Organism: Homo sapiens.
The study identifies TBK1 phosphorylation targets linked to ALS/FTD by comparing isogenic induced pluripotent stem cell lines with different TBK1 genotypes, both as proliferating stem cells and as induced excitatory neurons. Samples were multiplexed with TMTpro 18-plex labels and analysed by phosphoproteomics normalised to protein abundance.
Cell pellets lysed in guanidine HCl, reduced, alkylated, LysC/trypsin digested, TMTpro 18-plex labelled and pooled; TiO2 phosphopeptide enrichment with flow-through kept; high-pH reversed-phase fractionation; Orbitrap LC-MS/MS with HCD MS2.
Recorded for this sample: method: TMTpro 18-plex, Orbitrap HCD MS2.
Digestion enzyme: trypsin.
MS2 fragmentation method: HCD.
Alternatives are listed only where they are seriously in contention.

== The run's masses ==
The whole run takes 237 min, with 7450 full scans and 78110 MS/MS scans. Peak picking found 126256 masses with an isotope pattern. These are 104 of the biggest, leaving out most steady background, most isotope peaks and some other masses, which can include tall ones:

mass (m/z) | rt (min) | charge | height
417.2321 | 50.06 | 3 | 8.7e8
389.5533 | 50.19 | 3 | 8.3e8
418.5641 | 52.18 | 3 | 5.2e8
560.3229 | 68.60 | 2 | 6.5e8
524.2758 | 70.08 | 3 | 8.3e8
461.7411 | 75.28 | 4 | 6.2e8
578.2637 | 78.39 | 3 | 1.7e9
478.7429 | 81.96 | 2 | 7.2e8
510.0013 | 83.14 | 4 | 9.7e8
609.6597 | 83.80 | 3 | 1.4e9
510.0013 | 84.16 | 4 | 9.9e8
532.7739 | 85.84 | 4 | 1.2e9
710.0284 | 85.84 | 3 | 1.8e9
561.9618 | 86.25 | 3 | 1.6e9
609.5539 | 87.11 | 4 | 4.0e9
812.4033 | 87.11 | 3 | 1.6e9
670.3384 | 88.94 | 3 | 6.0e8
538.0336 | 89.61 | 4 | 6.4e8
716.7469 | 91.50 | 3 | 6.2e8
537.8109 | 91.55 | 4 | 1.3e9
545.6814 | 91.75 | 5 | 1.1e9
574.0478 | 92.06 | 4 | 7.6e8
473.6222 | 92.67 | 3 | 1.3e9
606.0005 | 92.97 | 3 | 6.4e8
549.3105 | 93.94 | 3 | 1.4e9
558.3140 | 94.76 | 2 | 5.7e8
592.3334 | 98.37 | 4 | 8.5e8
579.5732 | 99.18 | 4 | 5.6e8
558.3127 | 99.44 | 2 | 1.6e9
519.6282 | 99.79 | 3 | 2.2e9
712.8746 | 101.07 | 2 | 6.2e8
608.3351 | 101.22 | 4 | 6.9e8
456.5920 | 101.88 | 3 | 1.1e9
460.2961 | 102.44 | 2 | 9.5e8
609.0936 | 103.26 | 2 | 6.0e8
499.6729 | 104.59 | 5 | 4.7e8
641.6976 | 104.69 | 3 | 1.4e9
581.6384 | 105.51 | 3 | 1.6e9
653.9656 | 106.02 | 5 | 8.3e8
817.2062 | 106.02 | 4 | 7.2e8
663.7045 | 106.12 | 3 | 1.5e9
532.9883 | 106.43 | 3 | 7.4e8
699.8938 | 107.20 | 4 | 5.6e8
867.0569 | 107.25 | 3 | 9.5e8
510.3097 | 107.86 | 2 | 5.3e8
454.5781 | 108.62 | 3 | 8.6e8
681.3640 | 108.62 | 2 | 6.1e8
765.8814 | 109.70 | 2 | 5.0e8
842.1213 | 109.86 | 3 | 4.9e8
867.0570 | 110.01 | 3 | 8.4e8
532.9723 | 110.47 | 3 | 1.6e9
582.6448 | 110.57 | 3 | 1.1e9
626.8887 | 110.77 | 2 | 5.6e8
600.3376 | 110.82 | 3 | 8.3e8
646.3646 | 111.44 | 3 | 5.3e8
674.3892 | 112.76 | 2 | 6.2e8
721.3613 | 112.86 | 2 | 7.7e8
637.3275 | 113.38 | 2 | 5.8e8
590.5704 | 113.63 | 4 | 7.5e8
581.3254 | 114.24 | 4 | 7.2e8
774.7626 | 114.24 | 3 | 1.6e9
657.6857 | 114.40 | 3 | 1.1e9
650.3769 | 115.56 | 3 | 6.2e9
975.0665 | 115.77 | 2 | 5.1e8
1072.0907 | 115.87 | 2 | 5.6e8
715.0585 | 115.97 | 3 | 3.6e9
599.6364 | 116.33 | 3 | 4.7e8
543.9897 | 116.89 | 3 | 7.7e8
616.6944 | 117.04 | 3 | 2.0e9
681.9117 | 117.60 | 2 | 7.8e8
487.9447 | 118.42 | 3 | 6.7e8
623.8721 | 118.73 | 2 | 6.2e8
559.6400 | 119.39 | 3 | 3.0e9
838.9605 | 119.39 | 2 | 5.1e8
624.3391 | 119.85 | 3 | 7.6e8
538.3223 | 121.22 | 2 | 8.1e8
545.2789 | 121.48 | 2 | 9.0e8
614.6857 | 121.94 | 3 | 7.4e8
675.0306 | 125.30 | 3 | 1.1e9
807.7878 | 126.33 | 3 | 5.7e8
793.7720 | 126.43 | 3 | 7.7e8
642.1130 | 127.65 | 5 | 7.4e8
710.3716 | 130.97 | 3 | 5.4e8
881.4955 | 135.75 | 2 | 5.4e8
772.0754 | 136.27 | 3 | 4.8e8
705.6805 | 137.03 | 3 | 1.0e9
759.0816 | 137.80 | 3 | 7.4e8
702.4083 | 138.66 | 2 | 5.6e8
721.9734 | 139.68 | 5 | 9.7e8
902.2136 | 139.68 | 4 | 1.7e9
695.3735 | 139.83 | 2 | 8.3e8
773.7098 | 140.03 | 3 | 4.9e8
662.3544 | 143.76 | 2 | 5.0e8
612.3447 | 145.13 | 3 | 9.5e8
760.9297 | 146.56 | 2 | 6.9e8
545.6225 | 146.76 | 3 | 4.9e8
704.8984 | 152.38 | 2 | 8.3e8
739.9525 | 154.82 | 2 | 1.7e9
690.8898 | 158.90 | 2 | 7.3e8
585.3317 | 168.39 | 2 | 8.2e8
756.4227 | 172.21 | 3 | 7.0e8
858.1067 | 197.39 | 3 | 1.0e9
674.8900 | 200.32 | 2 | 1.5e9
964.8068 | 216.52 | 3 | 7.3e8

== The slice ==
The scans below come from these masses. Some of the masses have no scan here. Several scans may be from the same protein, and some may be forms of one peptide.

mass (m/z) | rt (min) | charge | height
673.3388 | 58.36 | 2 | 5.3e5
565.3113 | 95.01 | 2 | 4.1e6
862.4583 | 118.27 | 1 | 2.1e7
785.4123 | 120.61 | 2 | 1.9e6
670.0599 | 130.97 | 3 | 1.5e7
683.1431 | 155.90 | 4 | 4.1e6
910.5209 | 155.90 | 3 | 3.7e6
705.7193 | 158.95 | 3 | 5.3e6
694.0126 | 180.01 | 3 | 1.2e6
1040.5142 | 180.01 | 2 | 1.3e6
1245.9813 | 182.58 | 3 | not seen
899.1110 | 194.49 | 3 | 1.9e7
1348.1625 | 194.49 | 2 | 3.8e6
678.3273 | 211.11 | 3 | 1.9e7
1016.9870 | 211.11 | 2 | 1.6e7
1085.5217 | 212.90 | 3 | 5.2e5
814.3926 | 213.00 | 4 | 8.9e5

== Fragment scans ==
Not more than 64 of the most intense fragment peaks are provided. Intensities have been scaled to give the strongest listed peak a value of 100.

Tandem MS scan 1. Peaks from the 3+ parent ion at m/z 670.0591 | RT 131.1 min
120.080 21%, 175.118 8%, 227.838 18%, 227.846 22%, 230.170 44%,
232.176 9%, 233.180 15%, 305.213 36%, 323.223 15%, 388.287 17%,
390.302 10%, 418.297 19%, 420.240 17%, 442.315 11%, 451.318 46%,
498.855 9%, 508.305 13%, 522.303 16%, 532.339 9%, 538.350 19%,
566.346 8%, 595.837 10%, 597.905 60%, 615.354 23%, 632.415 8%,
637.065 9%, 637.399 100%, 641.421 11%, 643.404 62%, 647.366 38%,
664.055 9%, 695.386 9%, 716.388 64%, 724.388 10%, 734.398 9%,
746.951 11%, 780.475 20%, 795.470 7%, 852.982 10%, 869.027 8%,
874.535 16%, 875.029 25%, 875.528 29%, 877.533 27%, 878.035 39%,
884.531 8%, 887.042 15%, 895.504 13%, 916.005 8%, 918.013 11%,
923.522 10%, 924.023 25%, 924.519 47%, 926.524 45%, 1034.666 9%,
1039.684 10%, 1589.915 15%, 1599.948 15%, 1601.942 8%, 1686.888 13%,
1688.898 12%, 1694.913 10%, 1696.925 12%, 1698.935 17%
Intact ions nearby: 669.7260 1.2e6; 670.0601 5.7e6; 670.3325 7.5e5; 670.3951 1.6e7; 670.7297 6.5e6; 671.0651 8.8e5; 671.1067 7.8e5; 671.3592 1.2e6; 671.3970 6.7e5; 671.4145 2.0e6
Proposed peptide: (+304.21)-LNDS(+79.97)PTLK(+304.21)K(+304.21) (fairly confident)
Protein: Histone-lysine N-methyltransferase SETD2 (SETD2, Q9BYW2)
Labelled peaks: intact tag 305.213, a1 390.302, b1 418.297, y2^2+ 442.315, y1 451.318, y3^2+ 498.855, b2 532.339, y5^2+ 597.905, y6-98^2+ 632.415, precursor-98^3+ 637.399, b3 647.366, precursor-18^3+ 664.055, b4-98 716.388, y8-98^2+ 746.951

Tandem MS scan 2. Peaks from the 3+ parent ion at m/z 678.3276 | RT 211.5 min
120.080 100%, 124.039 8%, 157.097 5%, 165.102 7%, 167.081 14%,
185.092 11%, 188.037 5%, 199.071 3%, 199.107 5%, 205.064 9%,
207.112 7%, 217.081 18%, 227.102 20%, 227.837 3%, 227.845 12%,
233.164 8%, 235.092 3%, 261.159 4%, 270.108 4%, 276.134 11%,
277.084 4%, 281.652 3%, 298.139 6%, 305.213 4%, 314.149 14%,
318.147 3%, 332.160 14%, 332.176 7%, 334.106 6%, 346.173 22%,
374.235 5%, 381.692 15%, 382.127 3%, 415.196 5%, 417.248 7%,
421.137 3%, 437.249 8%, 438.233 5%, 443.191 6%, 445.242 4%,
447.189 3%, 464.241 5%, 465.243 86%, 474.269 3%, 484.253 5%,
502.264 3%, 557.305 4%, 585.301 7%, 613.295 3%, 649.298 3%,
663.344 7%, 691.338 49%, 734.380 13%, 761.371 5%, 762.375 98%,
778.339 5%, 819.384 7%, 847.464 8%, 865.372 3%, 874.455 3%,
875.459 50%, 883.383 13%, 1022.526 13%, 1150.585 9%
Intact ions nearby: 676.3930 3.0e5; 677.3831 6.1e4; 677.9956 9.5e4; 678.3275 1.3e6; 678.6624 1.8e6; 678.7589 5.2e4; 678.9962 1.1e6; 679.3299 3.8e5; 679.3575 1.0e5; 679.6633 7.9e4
Proposed peptide: (+304.21)-C(+57.02)PEALFQPSFLGM(+15.99)ES (confident)
Protein: Actin, cytoplasmic 2 (ACTG1, P63261) (or a close relative)
Labelled peaks: Imm-F 120.080, internal PS-28 157.097, internal PS-18 167.081, internal PS 185.092, internal PE-28 199.107, internal GM(+15.99) 205.064, y2-18 217.081, internal PE 227.102, internal LF-28 233.164, y2 235.092, internal LF 261.159, internal FQ 276.134, internal M(+15.99)E 277.084, internal PEA 298.139, intact tag 305.213, internal PSF-18 314.149, internal LGM(+15.99) 318.147, internal PSF 332.160, internal GM(+15.99)E 334.106, y3 382.127, y4-18 421.137, a1 437.249, internal PSFL 445.242, internal LGM(+15.99)E 447.189, b1 465.243, internal PSFLG 502.264, internal PSFLGM(+15.99) 649.298, a3 663.344, b3 691.338, a4 734.380, b4 762.375, y8-64 819.384, a5 847.464, y8-18 865.372, b5 875.459, y8 883.383, b6 1022.526, b7 1150.585

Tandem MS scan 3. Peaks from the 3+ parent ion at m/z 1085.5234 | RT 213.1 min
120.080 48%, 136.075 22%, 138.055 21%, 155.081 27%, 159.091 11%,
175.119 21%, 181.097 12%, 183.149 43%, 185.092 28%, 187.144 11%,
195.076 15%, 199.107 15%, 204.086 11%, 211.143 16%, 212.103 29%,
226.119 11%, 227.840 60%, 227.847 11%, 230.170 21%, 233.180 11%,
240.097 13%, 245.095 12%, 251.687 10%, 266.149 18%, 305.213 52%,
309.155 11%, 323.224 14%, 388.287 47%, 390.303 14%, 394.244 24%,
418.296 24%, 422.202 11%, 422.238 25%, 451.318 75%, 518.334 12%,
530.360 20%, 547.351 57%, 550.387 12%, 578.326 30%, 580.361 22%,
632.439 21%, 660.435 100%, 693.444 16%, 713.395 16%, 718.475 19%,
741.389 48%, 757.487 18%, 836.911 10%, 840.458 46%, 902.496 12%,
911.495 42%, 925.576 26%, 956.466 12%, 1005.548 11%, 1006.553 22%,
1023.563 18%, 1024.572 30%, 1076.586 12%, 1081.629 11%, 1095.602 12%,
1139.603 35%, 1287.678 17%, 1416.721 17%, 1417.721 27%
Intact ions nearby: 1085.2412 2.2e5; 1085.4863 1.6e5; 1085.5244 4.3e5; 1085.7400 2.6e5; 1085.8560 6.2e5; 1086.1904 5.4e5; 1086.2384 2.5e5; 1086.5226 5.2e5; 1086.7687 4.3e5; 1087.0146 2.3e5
Proposed peptide: (+304.21)-LC(+57.02)YVALDFEQEM(+15.99)ATAASSSS(+79.97)LEK(+304.21) (doubtful); (+304.21)-LC(+57.02)YVALDFEQEM(+15.99)ATAASSS(+79.97)SLEK(+304.21) (doubtful); (+304.21)-LC(+57.02)YVALDFEQEM(+15.99)ATAAS(+79.97)SSSLEK(+304.21) (doubtful); (+304.21)-LC(+57.02)YVALDFEQEM(+15.99)ATAASS(+79.97)SSLEK(+304.21) (doubtful)
Protein: Actin, cytoplasmic 2 (ACTG1, P63261) (or a close relative)
Labelled peaks (first sequence): Imm-F 120.080, Imm-Y 136.075, intact tag 305.213, a1 390.303, b1 418.296, y1 451.318, b2 578.326, y2 580.361, y3 693.444, a3 713.395, b3 741.389, b4 840.458, b5 911.495, y7-98 1023.563, b6 1024.572, b7 1139.603

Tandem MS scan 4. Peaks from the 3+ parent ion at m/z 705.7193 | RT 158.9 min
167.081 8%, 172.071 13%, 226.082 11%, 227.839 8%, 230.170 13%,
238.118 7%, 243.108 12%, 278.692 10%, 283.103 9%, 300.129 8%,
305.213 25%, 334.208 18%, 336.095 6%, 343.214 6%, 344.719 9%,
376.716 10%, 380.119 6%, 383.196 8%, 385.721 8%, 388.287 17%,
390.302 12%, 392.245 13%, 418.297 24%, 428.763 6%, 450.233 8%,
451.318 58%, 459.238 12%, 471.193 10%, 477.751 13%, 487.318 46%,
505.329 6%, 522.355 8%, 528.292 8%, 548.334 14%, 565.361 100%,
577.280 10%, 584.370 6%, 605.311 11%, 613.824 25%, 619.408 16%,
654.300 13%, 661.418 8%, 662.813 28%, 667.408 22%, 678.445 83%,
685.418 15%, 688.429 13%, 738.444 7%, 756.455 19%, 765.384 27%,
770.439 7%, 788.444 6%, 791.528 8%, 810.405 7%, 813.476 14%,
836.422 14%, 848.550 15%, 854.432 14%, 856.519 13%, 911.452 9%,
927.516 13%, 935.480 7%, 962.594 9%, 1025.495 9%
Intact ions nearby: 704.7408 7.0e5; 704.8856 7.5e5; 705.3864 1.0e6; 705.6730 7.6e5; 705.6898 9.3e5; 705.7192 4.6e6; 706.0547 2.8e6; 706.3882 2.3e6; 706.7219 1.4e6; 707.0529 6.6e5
Proposed peptide: (+304.21)-IS(+79.97)PTAGNQNGLLNK(+304.21) (confident)
Protein: Autism susceptibility gene 2 protein (AUTS2, Q8WXX7)
Labelled peaks: internal GN 172.071, internal NQ 243.108, internal GNQ 300.129, intact tag 305.213, a1 390.302, b1 418.297, y1 451.318, b2-98 487.318, y2-17 548.334, y2 565.361, b3-98 584.370, y3-17 661.418, y3 678.445, b4-98 685.418, b5-98 756.455, b4-18 765.384, y4 791.528, b6-98 813.476, b5-18 836.422, y5 848.550, b5 854.432, b6 911.452, b7-98 927.516, y6 962.594, b7 1025.495

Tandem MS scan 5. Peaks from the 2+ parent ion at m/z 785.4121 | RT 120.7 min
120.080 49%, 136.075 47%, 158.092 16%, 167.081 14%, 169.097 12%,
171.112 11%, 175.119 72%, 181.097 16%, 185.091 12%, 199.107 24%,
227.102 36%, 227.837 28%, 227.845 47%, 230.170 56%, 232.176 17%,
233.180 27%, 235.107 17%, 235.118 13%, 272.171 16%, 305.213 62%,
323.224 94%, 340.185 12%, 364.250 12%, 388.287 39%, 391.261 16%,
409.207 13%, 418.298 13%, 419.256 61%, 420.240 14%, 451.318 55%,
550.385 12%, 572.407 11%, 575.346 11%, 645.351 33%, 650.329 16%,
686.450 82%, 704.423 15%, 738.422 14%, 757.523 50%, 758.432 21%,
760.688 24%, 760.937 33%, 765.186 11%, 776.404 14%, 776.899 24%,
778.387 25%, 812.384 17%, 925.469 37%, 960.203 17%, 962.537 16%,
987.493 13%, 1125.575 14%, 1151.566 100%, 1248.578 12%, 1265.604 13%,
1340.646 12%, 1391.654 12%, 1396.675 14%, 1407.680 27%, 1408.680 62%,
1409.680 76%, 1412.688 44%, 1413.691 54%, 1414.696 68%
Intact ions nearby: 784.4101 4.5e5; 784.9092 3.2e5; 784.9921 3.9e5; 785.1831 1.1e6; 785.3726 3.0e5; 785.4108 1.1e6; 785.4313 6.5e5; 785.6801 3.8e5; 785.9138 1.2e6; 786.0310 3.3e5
Proposed peptide: (+304.21)-NPEISFTQSSR (fairly confident)
Protein: Histone-lysine N-methyltransferase SETD2 (SETD2, Q9BYW2)
Labelled peaks: Imm-F 120.080, y1-17 158.092, y1 175.119, intact tag 305.213, internal PEI 340.185, a1 391.261, b1 419.256, b3 645.351, b4 758.432, precursor-18^2+ 776.404, precursor-17^2+ 776.899, y7 812.384, y8 925.469, y10 1151.566

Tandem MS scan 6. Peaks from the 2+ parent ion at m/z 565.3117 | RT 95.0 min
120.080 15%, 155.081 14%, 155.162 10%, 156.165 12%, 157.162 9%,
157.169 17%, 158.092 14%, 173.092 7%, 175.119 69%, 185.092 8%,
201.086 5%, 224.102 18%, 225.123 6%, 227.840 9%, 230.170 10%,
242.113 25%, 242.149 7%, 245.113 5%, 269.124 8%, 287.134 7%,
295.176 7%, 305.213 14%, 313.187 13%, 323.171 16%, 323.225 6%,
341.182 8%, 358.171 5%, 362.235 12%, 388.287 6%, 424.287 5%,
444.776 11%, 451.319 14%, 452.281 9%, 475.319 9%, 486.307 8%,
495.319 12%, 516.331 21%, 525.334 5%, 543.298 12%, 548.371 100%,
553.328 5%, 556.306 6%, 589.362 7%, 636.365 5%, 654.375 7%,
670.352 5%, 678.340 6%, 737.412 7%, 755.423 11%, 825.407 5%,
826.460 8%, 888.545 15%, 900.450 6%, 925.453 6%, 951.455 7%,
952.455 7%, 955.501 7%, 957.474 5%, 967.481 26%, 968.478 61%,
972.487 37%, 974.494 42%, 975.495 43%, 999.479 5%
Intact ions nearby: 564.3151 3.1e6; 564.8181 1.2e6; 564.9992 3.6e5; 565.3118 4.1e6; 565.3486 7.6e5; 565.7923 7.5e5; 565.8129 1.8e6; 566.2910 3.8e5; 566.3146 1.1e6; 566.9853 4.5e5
Proposed peptide: (+304.21)-FTTTAER (confident)
Protein: Actin, cytoplasmic 2 (ACTG1, P63261) (or a close relative)
Labelled peaks: Imm-F 120.080, y1-17 158.092, y1 175.119, y2-17 287.134, intact tag 305.213, y3-17 358.171, a1 424.287, b1 452.281, a2 525.334, b2 553.328, precursor-18^2+ 556.306, b3-18 636.365, b3 654.375, y6 678.340, b4-18 737.412, b4 755.423, b5 826.460, b6 955.501

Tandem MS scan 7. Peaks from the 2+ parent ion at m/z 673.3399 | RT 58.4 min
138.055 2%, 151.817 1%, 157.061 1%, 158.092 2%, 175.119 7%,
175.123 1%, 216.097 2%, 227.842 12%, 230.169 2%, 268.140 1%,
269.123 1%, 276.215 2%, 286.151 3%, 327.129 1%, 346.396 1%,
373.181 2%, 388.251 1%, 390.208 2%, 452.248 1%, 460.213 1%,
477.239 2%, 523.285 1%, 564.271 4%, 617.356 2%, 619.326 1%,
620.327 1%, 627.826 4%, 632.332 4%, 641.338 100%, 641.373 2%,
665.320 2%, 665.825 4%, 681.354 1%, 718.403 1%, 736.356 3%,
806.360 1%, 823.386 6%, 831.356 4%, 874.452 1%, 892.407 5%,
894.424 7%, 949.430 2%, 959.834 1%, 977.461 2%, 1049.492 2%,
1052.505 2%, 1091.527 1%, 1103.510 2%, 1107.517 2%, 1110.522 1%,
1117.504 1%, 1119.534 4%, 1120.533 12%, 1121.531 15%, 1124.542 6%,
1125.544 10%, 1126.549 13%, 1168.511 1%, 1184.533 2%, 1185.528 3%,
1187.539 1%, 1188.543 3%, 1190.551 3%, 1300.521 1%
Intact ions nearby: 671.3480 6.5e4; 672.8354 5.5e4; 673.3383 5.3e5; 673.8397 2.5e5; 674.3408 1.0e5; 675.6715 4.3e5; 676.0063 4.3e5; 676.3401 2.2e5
Proposed peptide: (+304.21)-M(+15.99)ASATSSSQR (confident)
Protein: E3 ubiquitin-protein ligase UHRF1 (UHRF1, Q96T88)
Labelled peaks: y1-17 158.092, y1 175.119, y2-17 286.151, y3-17 373.181, y3 390.208, b1 452.248, y4-17 460.213, y4 477.239, b2 523.285, y5 564.271, b4-64 617.356, precursor-64^2+ 641.338, y6 665.320, b4 681.354, b5-64 718.403, y7 736.356, y8-17 806.360, y8 823.386, y9 894.424

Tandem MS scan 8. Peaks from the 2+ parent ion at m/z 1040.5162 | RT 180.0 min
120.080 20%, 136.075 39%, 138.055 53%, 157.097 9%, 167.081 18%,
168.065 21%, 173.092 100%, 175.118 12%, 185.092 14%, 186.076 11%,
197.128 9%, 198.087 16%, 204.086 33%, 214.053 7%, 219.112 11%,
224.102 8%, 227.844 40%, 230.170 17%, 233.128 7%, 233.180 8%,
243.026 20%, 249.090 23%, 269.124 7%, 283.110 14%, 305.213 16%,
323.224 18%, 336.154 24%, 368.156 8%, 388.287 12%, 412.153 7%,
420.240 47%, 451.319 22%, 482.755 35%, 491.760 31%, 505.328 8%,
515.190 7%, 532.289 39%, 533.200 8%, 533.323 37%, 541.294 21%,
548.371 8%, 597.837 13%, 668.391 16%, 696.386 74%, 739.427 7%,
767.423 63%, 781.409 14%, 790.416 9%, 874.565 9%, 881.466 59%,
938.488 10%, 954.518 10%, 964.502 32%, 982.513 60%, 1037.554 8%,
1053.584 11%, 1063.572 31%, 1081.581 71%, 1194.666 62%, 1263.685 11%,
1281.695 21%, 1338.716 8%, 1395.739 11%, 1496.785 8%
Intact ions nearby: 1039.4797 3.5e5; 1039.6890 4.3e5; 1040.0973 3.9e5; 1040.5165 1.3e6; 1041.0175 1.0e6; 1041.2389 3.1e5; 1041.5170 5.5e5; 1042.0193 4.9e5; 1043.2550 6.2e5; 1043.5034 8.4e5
Proposed peptide: (+304.21)-DLYANTVLSGGTTM(+15.99)YPG (confident)
Protein: Actin, cytoplasmic 2 (ACTG1, P63261) (or a close relative)
Labelled peaks: Imm-Y 136.075, y2 173.092, internal TM(+15.99) 249.090, intact tag 305.213, y3 336.154, internal TM(+15.99)Y 412.153, b1 420.240, a2 505.328, b2 533.323, a3 668.391, b3 696.386, a4 739.427, b4 767.423, b5 881.466, a6 954.518, b6-18 964.502, b6 982.513, a7 1053.584, b7-18 1063.572, b7 1081.581, b8 1194.666, b9-18 1263.685, b9 1281.695, b10 1338.716, b11 1395.739, b12 1496.785

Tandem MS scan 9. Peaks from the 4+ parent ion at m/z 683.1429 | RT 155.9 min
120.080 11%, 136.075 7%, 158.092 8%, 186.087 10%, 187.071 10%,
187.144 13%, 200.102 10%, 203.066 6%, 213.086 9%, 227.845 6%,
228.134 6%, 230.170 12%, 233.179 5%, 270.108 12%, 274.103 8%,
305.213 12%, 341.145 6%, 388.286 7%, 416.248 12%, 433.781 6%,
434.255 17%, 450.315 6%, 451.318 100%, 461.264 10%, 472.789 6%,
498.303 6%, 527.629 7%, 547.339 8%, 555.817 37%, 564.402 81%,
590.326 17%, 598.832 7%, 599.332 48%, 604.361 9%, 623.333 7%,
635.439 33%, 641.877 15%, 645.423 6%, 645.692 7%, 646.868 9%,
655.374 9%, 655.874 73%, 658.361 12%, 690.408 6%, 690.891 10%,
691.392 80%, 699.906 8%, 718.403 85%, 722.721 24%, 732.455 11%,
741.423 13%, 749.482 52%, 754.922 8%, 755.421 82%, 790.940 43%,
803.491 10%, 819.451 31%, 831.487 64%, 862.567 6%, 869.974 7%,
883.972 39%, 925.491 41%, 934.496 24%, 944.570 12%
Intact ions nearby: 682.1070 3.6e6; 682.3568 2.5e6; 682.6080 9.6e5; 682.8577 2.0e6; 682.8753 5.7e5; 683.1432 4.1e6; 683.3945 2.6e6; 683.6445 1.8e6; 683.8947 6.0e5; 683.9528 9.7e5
Proposed peptide: (+304.21)-EK(+304.21)EDSLAQAGETINALK(+304.21) (confident)
Protein: Mitotic spindle assembly checkpoint protein MAD1 (MAD1L1, Q9Y6D9)
Labelled peaks: internal NA-28 158.092, internal NA 186.087, internal GE 187.071, internal AQ 200.102, internal DS 203.066, internal IN 228.134, intact tag 305.213, b2^2+ 433.781, b1 434.255, y1 451.318, b3^2+ 498.303, b4^2+ 555.817, y2 564.402, b5-18^2+ 590.326, b5^2+ 599.332, y3 635.439, b6-18^2+ 646.868, b6^2+ 655.874, b7^2+ 691.392, y4-17 732.455, y4 749.482, b8^2+ 755.421, b9^2+ 790.940, b10^2+ 819.451, y5 862.567, b11^2+ 883.972, b12-18^2+ 925.491, b12^2+ 934.496

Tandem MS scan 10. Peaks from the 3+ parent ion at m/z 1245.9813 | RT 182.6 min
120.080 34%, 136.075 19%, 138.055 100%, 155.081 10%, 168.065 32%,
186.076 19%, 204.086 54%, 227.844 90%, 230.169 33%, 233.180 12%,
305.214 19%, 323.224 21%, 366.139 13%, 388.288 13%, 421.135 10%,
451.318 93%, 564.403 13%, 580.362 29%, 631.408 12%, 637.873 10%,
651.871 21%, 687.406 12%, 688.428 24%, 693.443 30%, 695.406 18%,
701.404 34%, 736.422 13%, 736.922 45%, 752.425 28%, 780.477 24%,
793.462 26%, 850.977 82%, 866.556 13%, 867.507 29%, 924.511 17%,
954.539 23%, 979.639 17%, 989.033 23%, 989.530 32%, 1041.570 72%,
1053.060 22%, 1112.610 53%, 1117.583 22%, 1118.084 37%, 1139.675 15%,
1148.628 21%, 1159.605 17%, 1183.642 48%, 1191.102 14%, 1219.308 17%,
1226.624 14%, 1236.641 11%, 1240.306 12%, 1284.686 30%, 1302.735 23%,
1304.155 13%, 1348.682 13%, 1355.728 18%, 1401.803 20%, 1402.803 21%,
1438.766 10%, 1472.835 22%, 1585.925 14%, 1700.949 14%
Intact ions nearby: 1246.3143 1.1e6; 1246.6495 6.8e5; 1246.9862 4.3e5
Proposed peptide: (+304.21)-EK(+304.21)LC(+57.02)YVALDFEQEM(+15.99)ATAASSSSLEK(+304.21) (confident)
Protein: Actin, cytoplasmic 2 (ACTG1, P63261) (or a close relative)
Labelled peaks: Imm-F 120.080, Imm-Y 136.075, intact tag 305.214, y1 451.318, y2 580.362, b5^2+ 651.871, y3 693.443, b6^2+ 701.404, b7^2+ 736.922, y4 780.477, b8^2+ 793.462, b9^2+ 850.977, b2 866.556, y5 867.507, b10^2+ 924.511, y6 954.539, b3 979.639, b11^2+ 989.033, b11^2+ isotope 989.530, y7 1041.570, b12^2+ 1053.060, y8 1112.610, b13^2+ 1117.583, b13^2+ isotope 1118.084, b4 1139.675, y9 1183.642, b14^2+ 1191.102, b15^2+ 1226.624, precursor-17^3+ 1240.306, y10 1284.686, b5 1302.735, b17-17^2+ 1304.155, y11 1355.728, b6 1401.803, b6 isotope 1402.803, y12-64 1438.766, b7 1472.835, b8 1585.925, b9 1700.949

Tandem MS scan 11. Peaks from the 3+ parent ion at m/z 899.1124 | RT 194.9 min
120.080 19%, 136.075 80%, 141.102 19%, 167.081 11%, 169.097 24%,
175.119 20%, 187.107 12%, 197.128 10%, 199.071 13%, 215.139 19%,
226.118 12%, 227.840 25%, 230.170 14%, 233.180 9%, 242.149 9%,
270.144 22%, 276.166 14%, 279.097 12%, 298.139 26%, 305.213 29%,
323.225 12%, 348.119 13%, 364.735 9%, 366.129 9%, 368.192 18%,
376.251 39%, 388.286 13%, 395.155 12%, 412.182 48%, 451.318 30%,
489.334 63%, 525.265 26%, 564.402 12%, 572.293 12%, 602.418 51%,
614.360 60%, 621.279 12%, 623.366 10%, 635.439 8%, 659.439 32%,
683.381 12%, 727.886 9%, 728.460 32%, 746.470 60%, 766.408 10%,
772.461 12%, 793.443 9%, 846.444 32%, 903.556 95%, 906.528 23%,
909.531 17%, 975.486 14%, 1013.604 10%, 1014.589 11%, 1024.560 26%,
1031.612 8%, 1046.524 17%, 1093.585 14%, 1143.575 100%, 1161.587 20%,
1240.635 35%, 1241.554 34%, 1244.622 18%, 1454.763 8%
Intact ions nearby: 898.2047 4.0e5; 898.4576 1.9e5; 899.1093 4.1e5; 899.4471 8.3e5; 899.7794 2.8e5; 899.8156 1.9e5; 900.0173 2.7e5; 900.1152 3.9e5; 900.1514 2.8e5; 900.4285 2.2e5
Proposed peptide: (+304.21)-AILGSYDSELTPAEYS(+79.97)PQLTR (confident)
Protein: Mitotic spindle assembly checkpoint protein MAD1 (MAD1L1, Q9Y6D9)
Labelled peaks: Imm-Y 136.075, internal PA-28 141.102, internal PA 169.097, y1 175.119, internal LT-18 197.128, internal LT 215.139, internal PQ 226.118, internal QL 242.149, internal TPA 270.144, y2 276.166, internal YD 279.097, internal PAE 298.139, intact tag 305.213, internal SYD-18 348.119, internal SYD 366.129, b1 376.251, b2 489.334, y10-98^2+ 572.293, b3 602.418, y5 614.360, y10^2+ 621.279, b4 659.439, y6-98 683.381, b5-18 728.460, b5 746.470, y7-98 846.444, b6 909.531, y8-98 975.486, b7 1024.560, y9-98 1046.524, b8-18 1093.585, y10-98 1143.575, b9 1240.635, y10 1241.554, y11-98 1244.622, b11 1454.763

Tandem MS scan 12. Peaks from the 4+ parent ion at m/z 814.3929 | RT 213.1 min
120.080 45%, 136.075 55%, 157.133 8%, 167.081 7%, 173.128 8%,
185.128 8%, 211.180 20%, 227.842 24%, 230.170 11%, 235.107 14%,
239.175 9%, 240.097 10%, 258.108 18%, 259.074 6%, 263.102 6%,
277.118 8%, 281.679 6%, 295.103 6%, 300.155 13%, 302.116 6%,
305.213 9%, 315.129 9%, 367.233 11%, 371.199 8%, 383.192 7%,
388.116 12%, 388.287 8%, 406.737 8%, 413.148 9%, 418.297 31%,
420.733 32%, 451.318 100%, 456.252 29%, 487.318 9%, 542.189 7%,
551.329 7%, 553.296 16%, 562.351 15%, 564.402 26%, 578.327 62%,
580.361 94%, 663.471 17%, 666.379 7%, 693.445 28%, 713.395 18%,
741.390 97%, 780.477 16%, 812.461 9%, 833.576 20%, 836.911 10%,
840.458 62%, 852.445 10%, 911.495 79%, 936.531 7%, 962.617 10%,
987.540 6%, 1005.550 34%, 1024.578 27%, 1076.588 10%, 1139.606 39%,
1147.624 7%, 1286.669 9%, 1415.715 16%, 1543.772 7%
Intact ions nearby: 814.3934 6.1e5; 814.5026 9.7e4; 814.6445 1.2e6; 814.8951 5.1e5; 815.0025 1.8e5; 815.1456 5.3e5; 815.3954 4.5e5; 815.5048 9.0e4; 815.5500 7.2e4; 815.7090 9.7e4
Proposed peptide: (+304.21)-LC(+57.02)YVALDFEQEM(+15.99)ATAASS(+79.97)SSLEK(+304.21) (tentative); (+304.21)-LC(+57.02)YVALDFEQEM(+15.99)ATAASSS(+79.97)SLEK(+304.21) (tentative); (+304.21)-LC(+57.02)YVALDFEQEM(+15.99)ATAAS(+79.97)SSSLEK(+304.21) (doubtful); (+304.21)-LC(+57.02)YVALDFEQEM(+15.99)AT(+79.97)AASSSSLEK(+304.21) (doubtful)
Protein: Actin, cytoplasmic 2 (ACTG1, P63261) (or a close relative)
Labelled peaks (first sequence): Imm-F 120.080, Imm-Y 136.075, internal AL-28 157.133, internal AL 185.128, internal DF-28 235.107, internal EQ-18 240.097, internal EQ 258.108, internal DF 263.102, internal FE 277.118, y2-18^2+ 281.679, internal ALD 300.155, intact tag 305.213, b1 418.297, y1 451.318, y2-18 562.351, b2 578.327, y2 580.361, y3 693.445, a3 713.395, b3 741.390, y4 780.477, a4 812.461, b4 840.458, b5 911.495, y6-98 936.531, b6 1024.578, b7 1139.606, b8 1286.669, b9 1415.715, b10 1543.772

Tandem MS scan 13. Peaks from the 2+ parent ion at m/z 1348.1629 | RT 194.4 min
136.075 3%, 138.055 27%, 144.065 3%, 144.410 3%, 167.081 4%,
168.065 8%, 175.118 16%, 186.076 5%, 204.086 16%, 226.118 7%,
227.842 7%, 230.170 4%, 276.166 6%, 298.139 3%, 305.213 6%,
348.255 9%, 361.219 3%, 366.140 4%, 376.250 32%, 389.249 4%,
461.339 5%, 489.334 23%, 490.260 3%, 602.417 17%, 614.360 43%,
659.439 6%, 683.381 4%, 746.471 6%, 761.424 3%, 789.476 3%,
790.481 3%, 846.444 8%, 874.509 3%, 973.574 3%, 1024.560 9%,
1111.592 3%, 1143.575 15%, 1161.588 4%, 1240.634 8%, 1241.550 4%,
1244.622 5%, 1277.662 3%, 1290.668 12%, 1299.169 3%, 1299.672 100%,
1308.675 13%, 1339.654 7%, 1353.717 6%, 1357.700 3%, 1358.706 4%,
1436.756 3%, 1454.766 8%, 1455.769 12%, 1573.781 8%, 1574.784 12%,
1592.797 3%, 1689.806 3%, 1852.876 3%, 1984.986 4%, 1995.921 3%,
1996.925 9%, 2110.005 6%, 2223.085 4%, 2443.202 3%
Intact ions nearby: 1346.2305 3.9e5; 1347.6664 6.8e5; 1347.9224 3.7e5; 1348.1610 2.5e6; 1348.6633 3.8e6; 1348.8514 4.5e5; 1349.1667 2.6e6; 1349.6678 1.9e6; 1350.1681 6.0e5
The same neutral mass as scan 11, at another charge and at about the same time. Recurring here: scan 11's b5, b7, b9, b11, y1, y2, y5 and y10.
Proposed peptide: (+304.21)-AILGSYDSELTPAEYS(+79.97)PQLTR (confident)
Protein: Mitotic spindle assembly checkpoint protein MAD1 (MAD1L1, Q9Y6D9)
Labelled peaks: Imm-Y 136.075, y1 175.118, internal PQ 226.118, y2 276.166, internal PAE 298.139, intact tag 305.213, a1 348.255, b1 376.250, y3 389.249, a2 461.339, b2 489.334, b3 602.417, y5 614.360, b4 659.439, y6-98 683.381, b5 746.471, y7-98 846.444, b7 1024.560, b8 1111.592, y10-98 1143.575, b9 1240.634, y10 1241.550, y11-98 1244.622, precursor-98^2+ 1299.169, precursor-17^2+ 1339.654, b10 1353.717, y12-98 1357.700, y12-98 isotope 1358.706, b11-18 1436.756, b11 1454.766, b11 isotope 1455.769, y14-98 1573.781, y14-98 isotope 1574.784, y18-98 1995.921

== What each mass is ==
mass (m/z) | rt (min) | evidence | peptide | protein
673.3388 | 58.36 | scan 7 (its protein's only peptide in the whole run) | (+304.21)-M(+15.99)ASATSSSQR | UHRF1 (rests on one peptide)
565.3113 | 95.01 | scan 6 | (+304.21)-FTTTAER | ACTG1 (or a close relative)
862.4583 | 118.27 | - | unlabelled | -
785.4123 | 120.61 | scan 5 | (+304.21)-NPEISFTQSSR | SETD2
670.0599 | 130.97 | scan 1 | (+304.21)-LNDS(+79.97)PTLK(+304.21)K(+304.21) | SETD2
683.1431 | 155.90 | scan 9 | (+304.21)-EK(+304.21)EDSLAQAGETINALK(+304.21) | MAD1L1
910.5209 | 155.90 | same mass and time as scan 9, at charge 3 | (+304.21)-EK(+304.21)EDSLAQAGETINALK(+304.21) | MAD1L1
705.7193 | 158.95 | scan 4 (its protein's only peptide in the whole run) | (+304.21)-IS(+79.97)PTAGNQNGLLNK(+304.21) | AUTS2 (rests on one peptide)
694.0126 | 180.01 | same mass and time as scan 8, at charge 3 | (+304.21)-DLYANTVLSGGTTM(+15.99)YPG | ACTG1 (or a close relative)
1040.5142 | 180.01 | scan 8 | (+304.21)-DLYANTVLSGGTTM(+15.99)YPG | ACTG1 (or a close relative)
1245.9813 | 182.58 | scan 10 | (+304.21)-EK(+304.21)LC(+57.02)YVALDFEQEM(+15.99)ATAASSSSLEK(+304.21) | ACTG1 (or a close relative)
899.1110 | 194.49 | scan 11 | (+304.21)-AILGSYDSELTPAEYS(+79.97)PQLTR | MAD1L1
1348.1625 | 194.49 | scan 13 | (+304.21)-AILGSYDSELTPAEYS(+79.97)PQLTR | MAD1L1
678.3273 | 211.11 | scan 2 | (+304.21)-C(+57.02)PEALFQPSFLGM(+15.99)ES | ACTG1 (or a close relative)
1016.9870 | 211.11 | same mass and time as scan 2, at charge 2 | (+304.21)-C(+57.02)PEALFQPSFLGM(+15.99)ES | ACTG1 (or a close relative)
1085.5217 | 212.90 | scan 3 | (+304.21)-LC(+57.02)YVALDFEQEM(+15.99)ATAASSSS(+79.97)LEK(+304.21) (site uncertain) | ACTG1 (or a close relative)
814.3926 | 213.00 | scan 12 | (+304.21)-LC(+57.02)YVALDFEQEM(+15.99)ATAASS(+79.97)SSLEK(+304.21) (site uncertain) | ACTG1 (or a close relative)

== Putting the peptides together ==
- Scans 1 and 5: 2 peptides of Histone-lysine N-methyltransferase SETD2 (SETD2, Q9BYW2). These scans cover residues 621-629 and 1140-1150 of its 2564 residues.
- Scans 2, 3, 6, 8, 10 and 12: 5 peptides of Actin, cytoplasmic 2 (ACTG1, P63261). These scans cover residues 200-206, 214-238, 257-271 and 292-308 of its 375 residues. Each could also come from a close relative.
- Scans 9, 11 and 13: 2 peptides of Mitotic spindle assembly checkpoint protein MAD1 (MAD1L1, Q9Y6D9). These scans cover residues 147-163 and 413-433 of its 718 residues.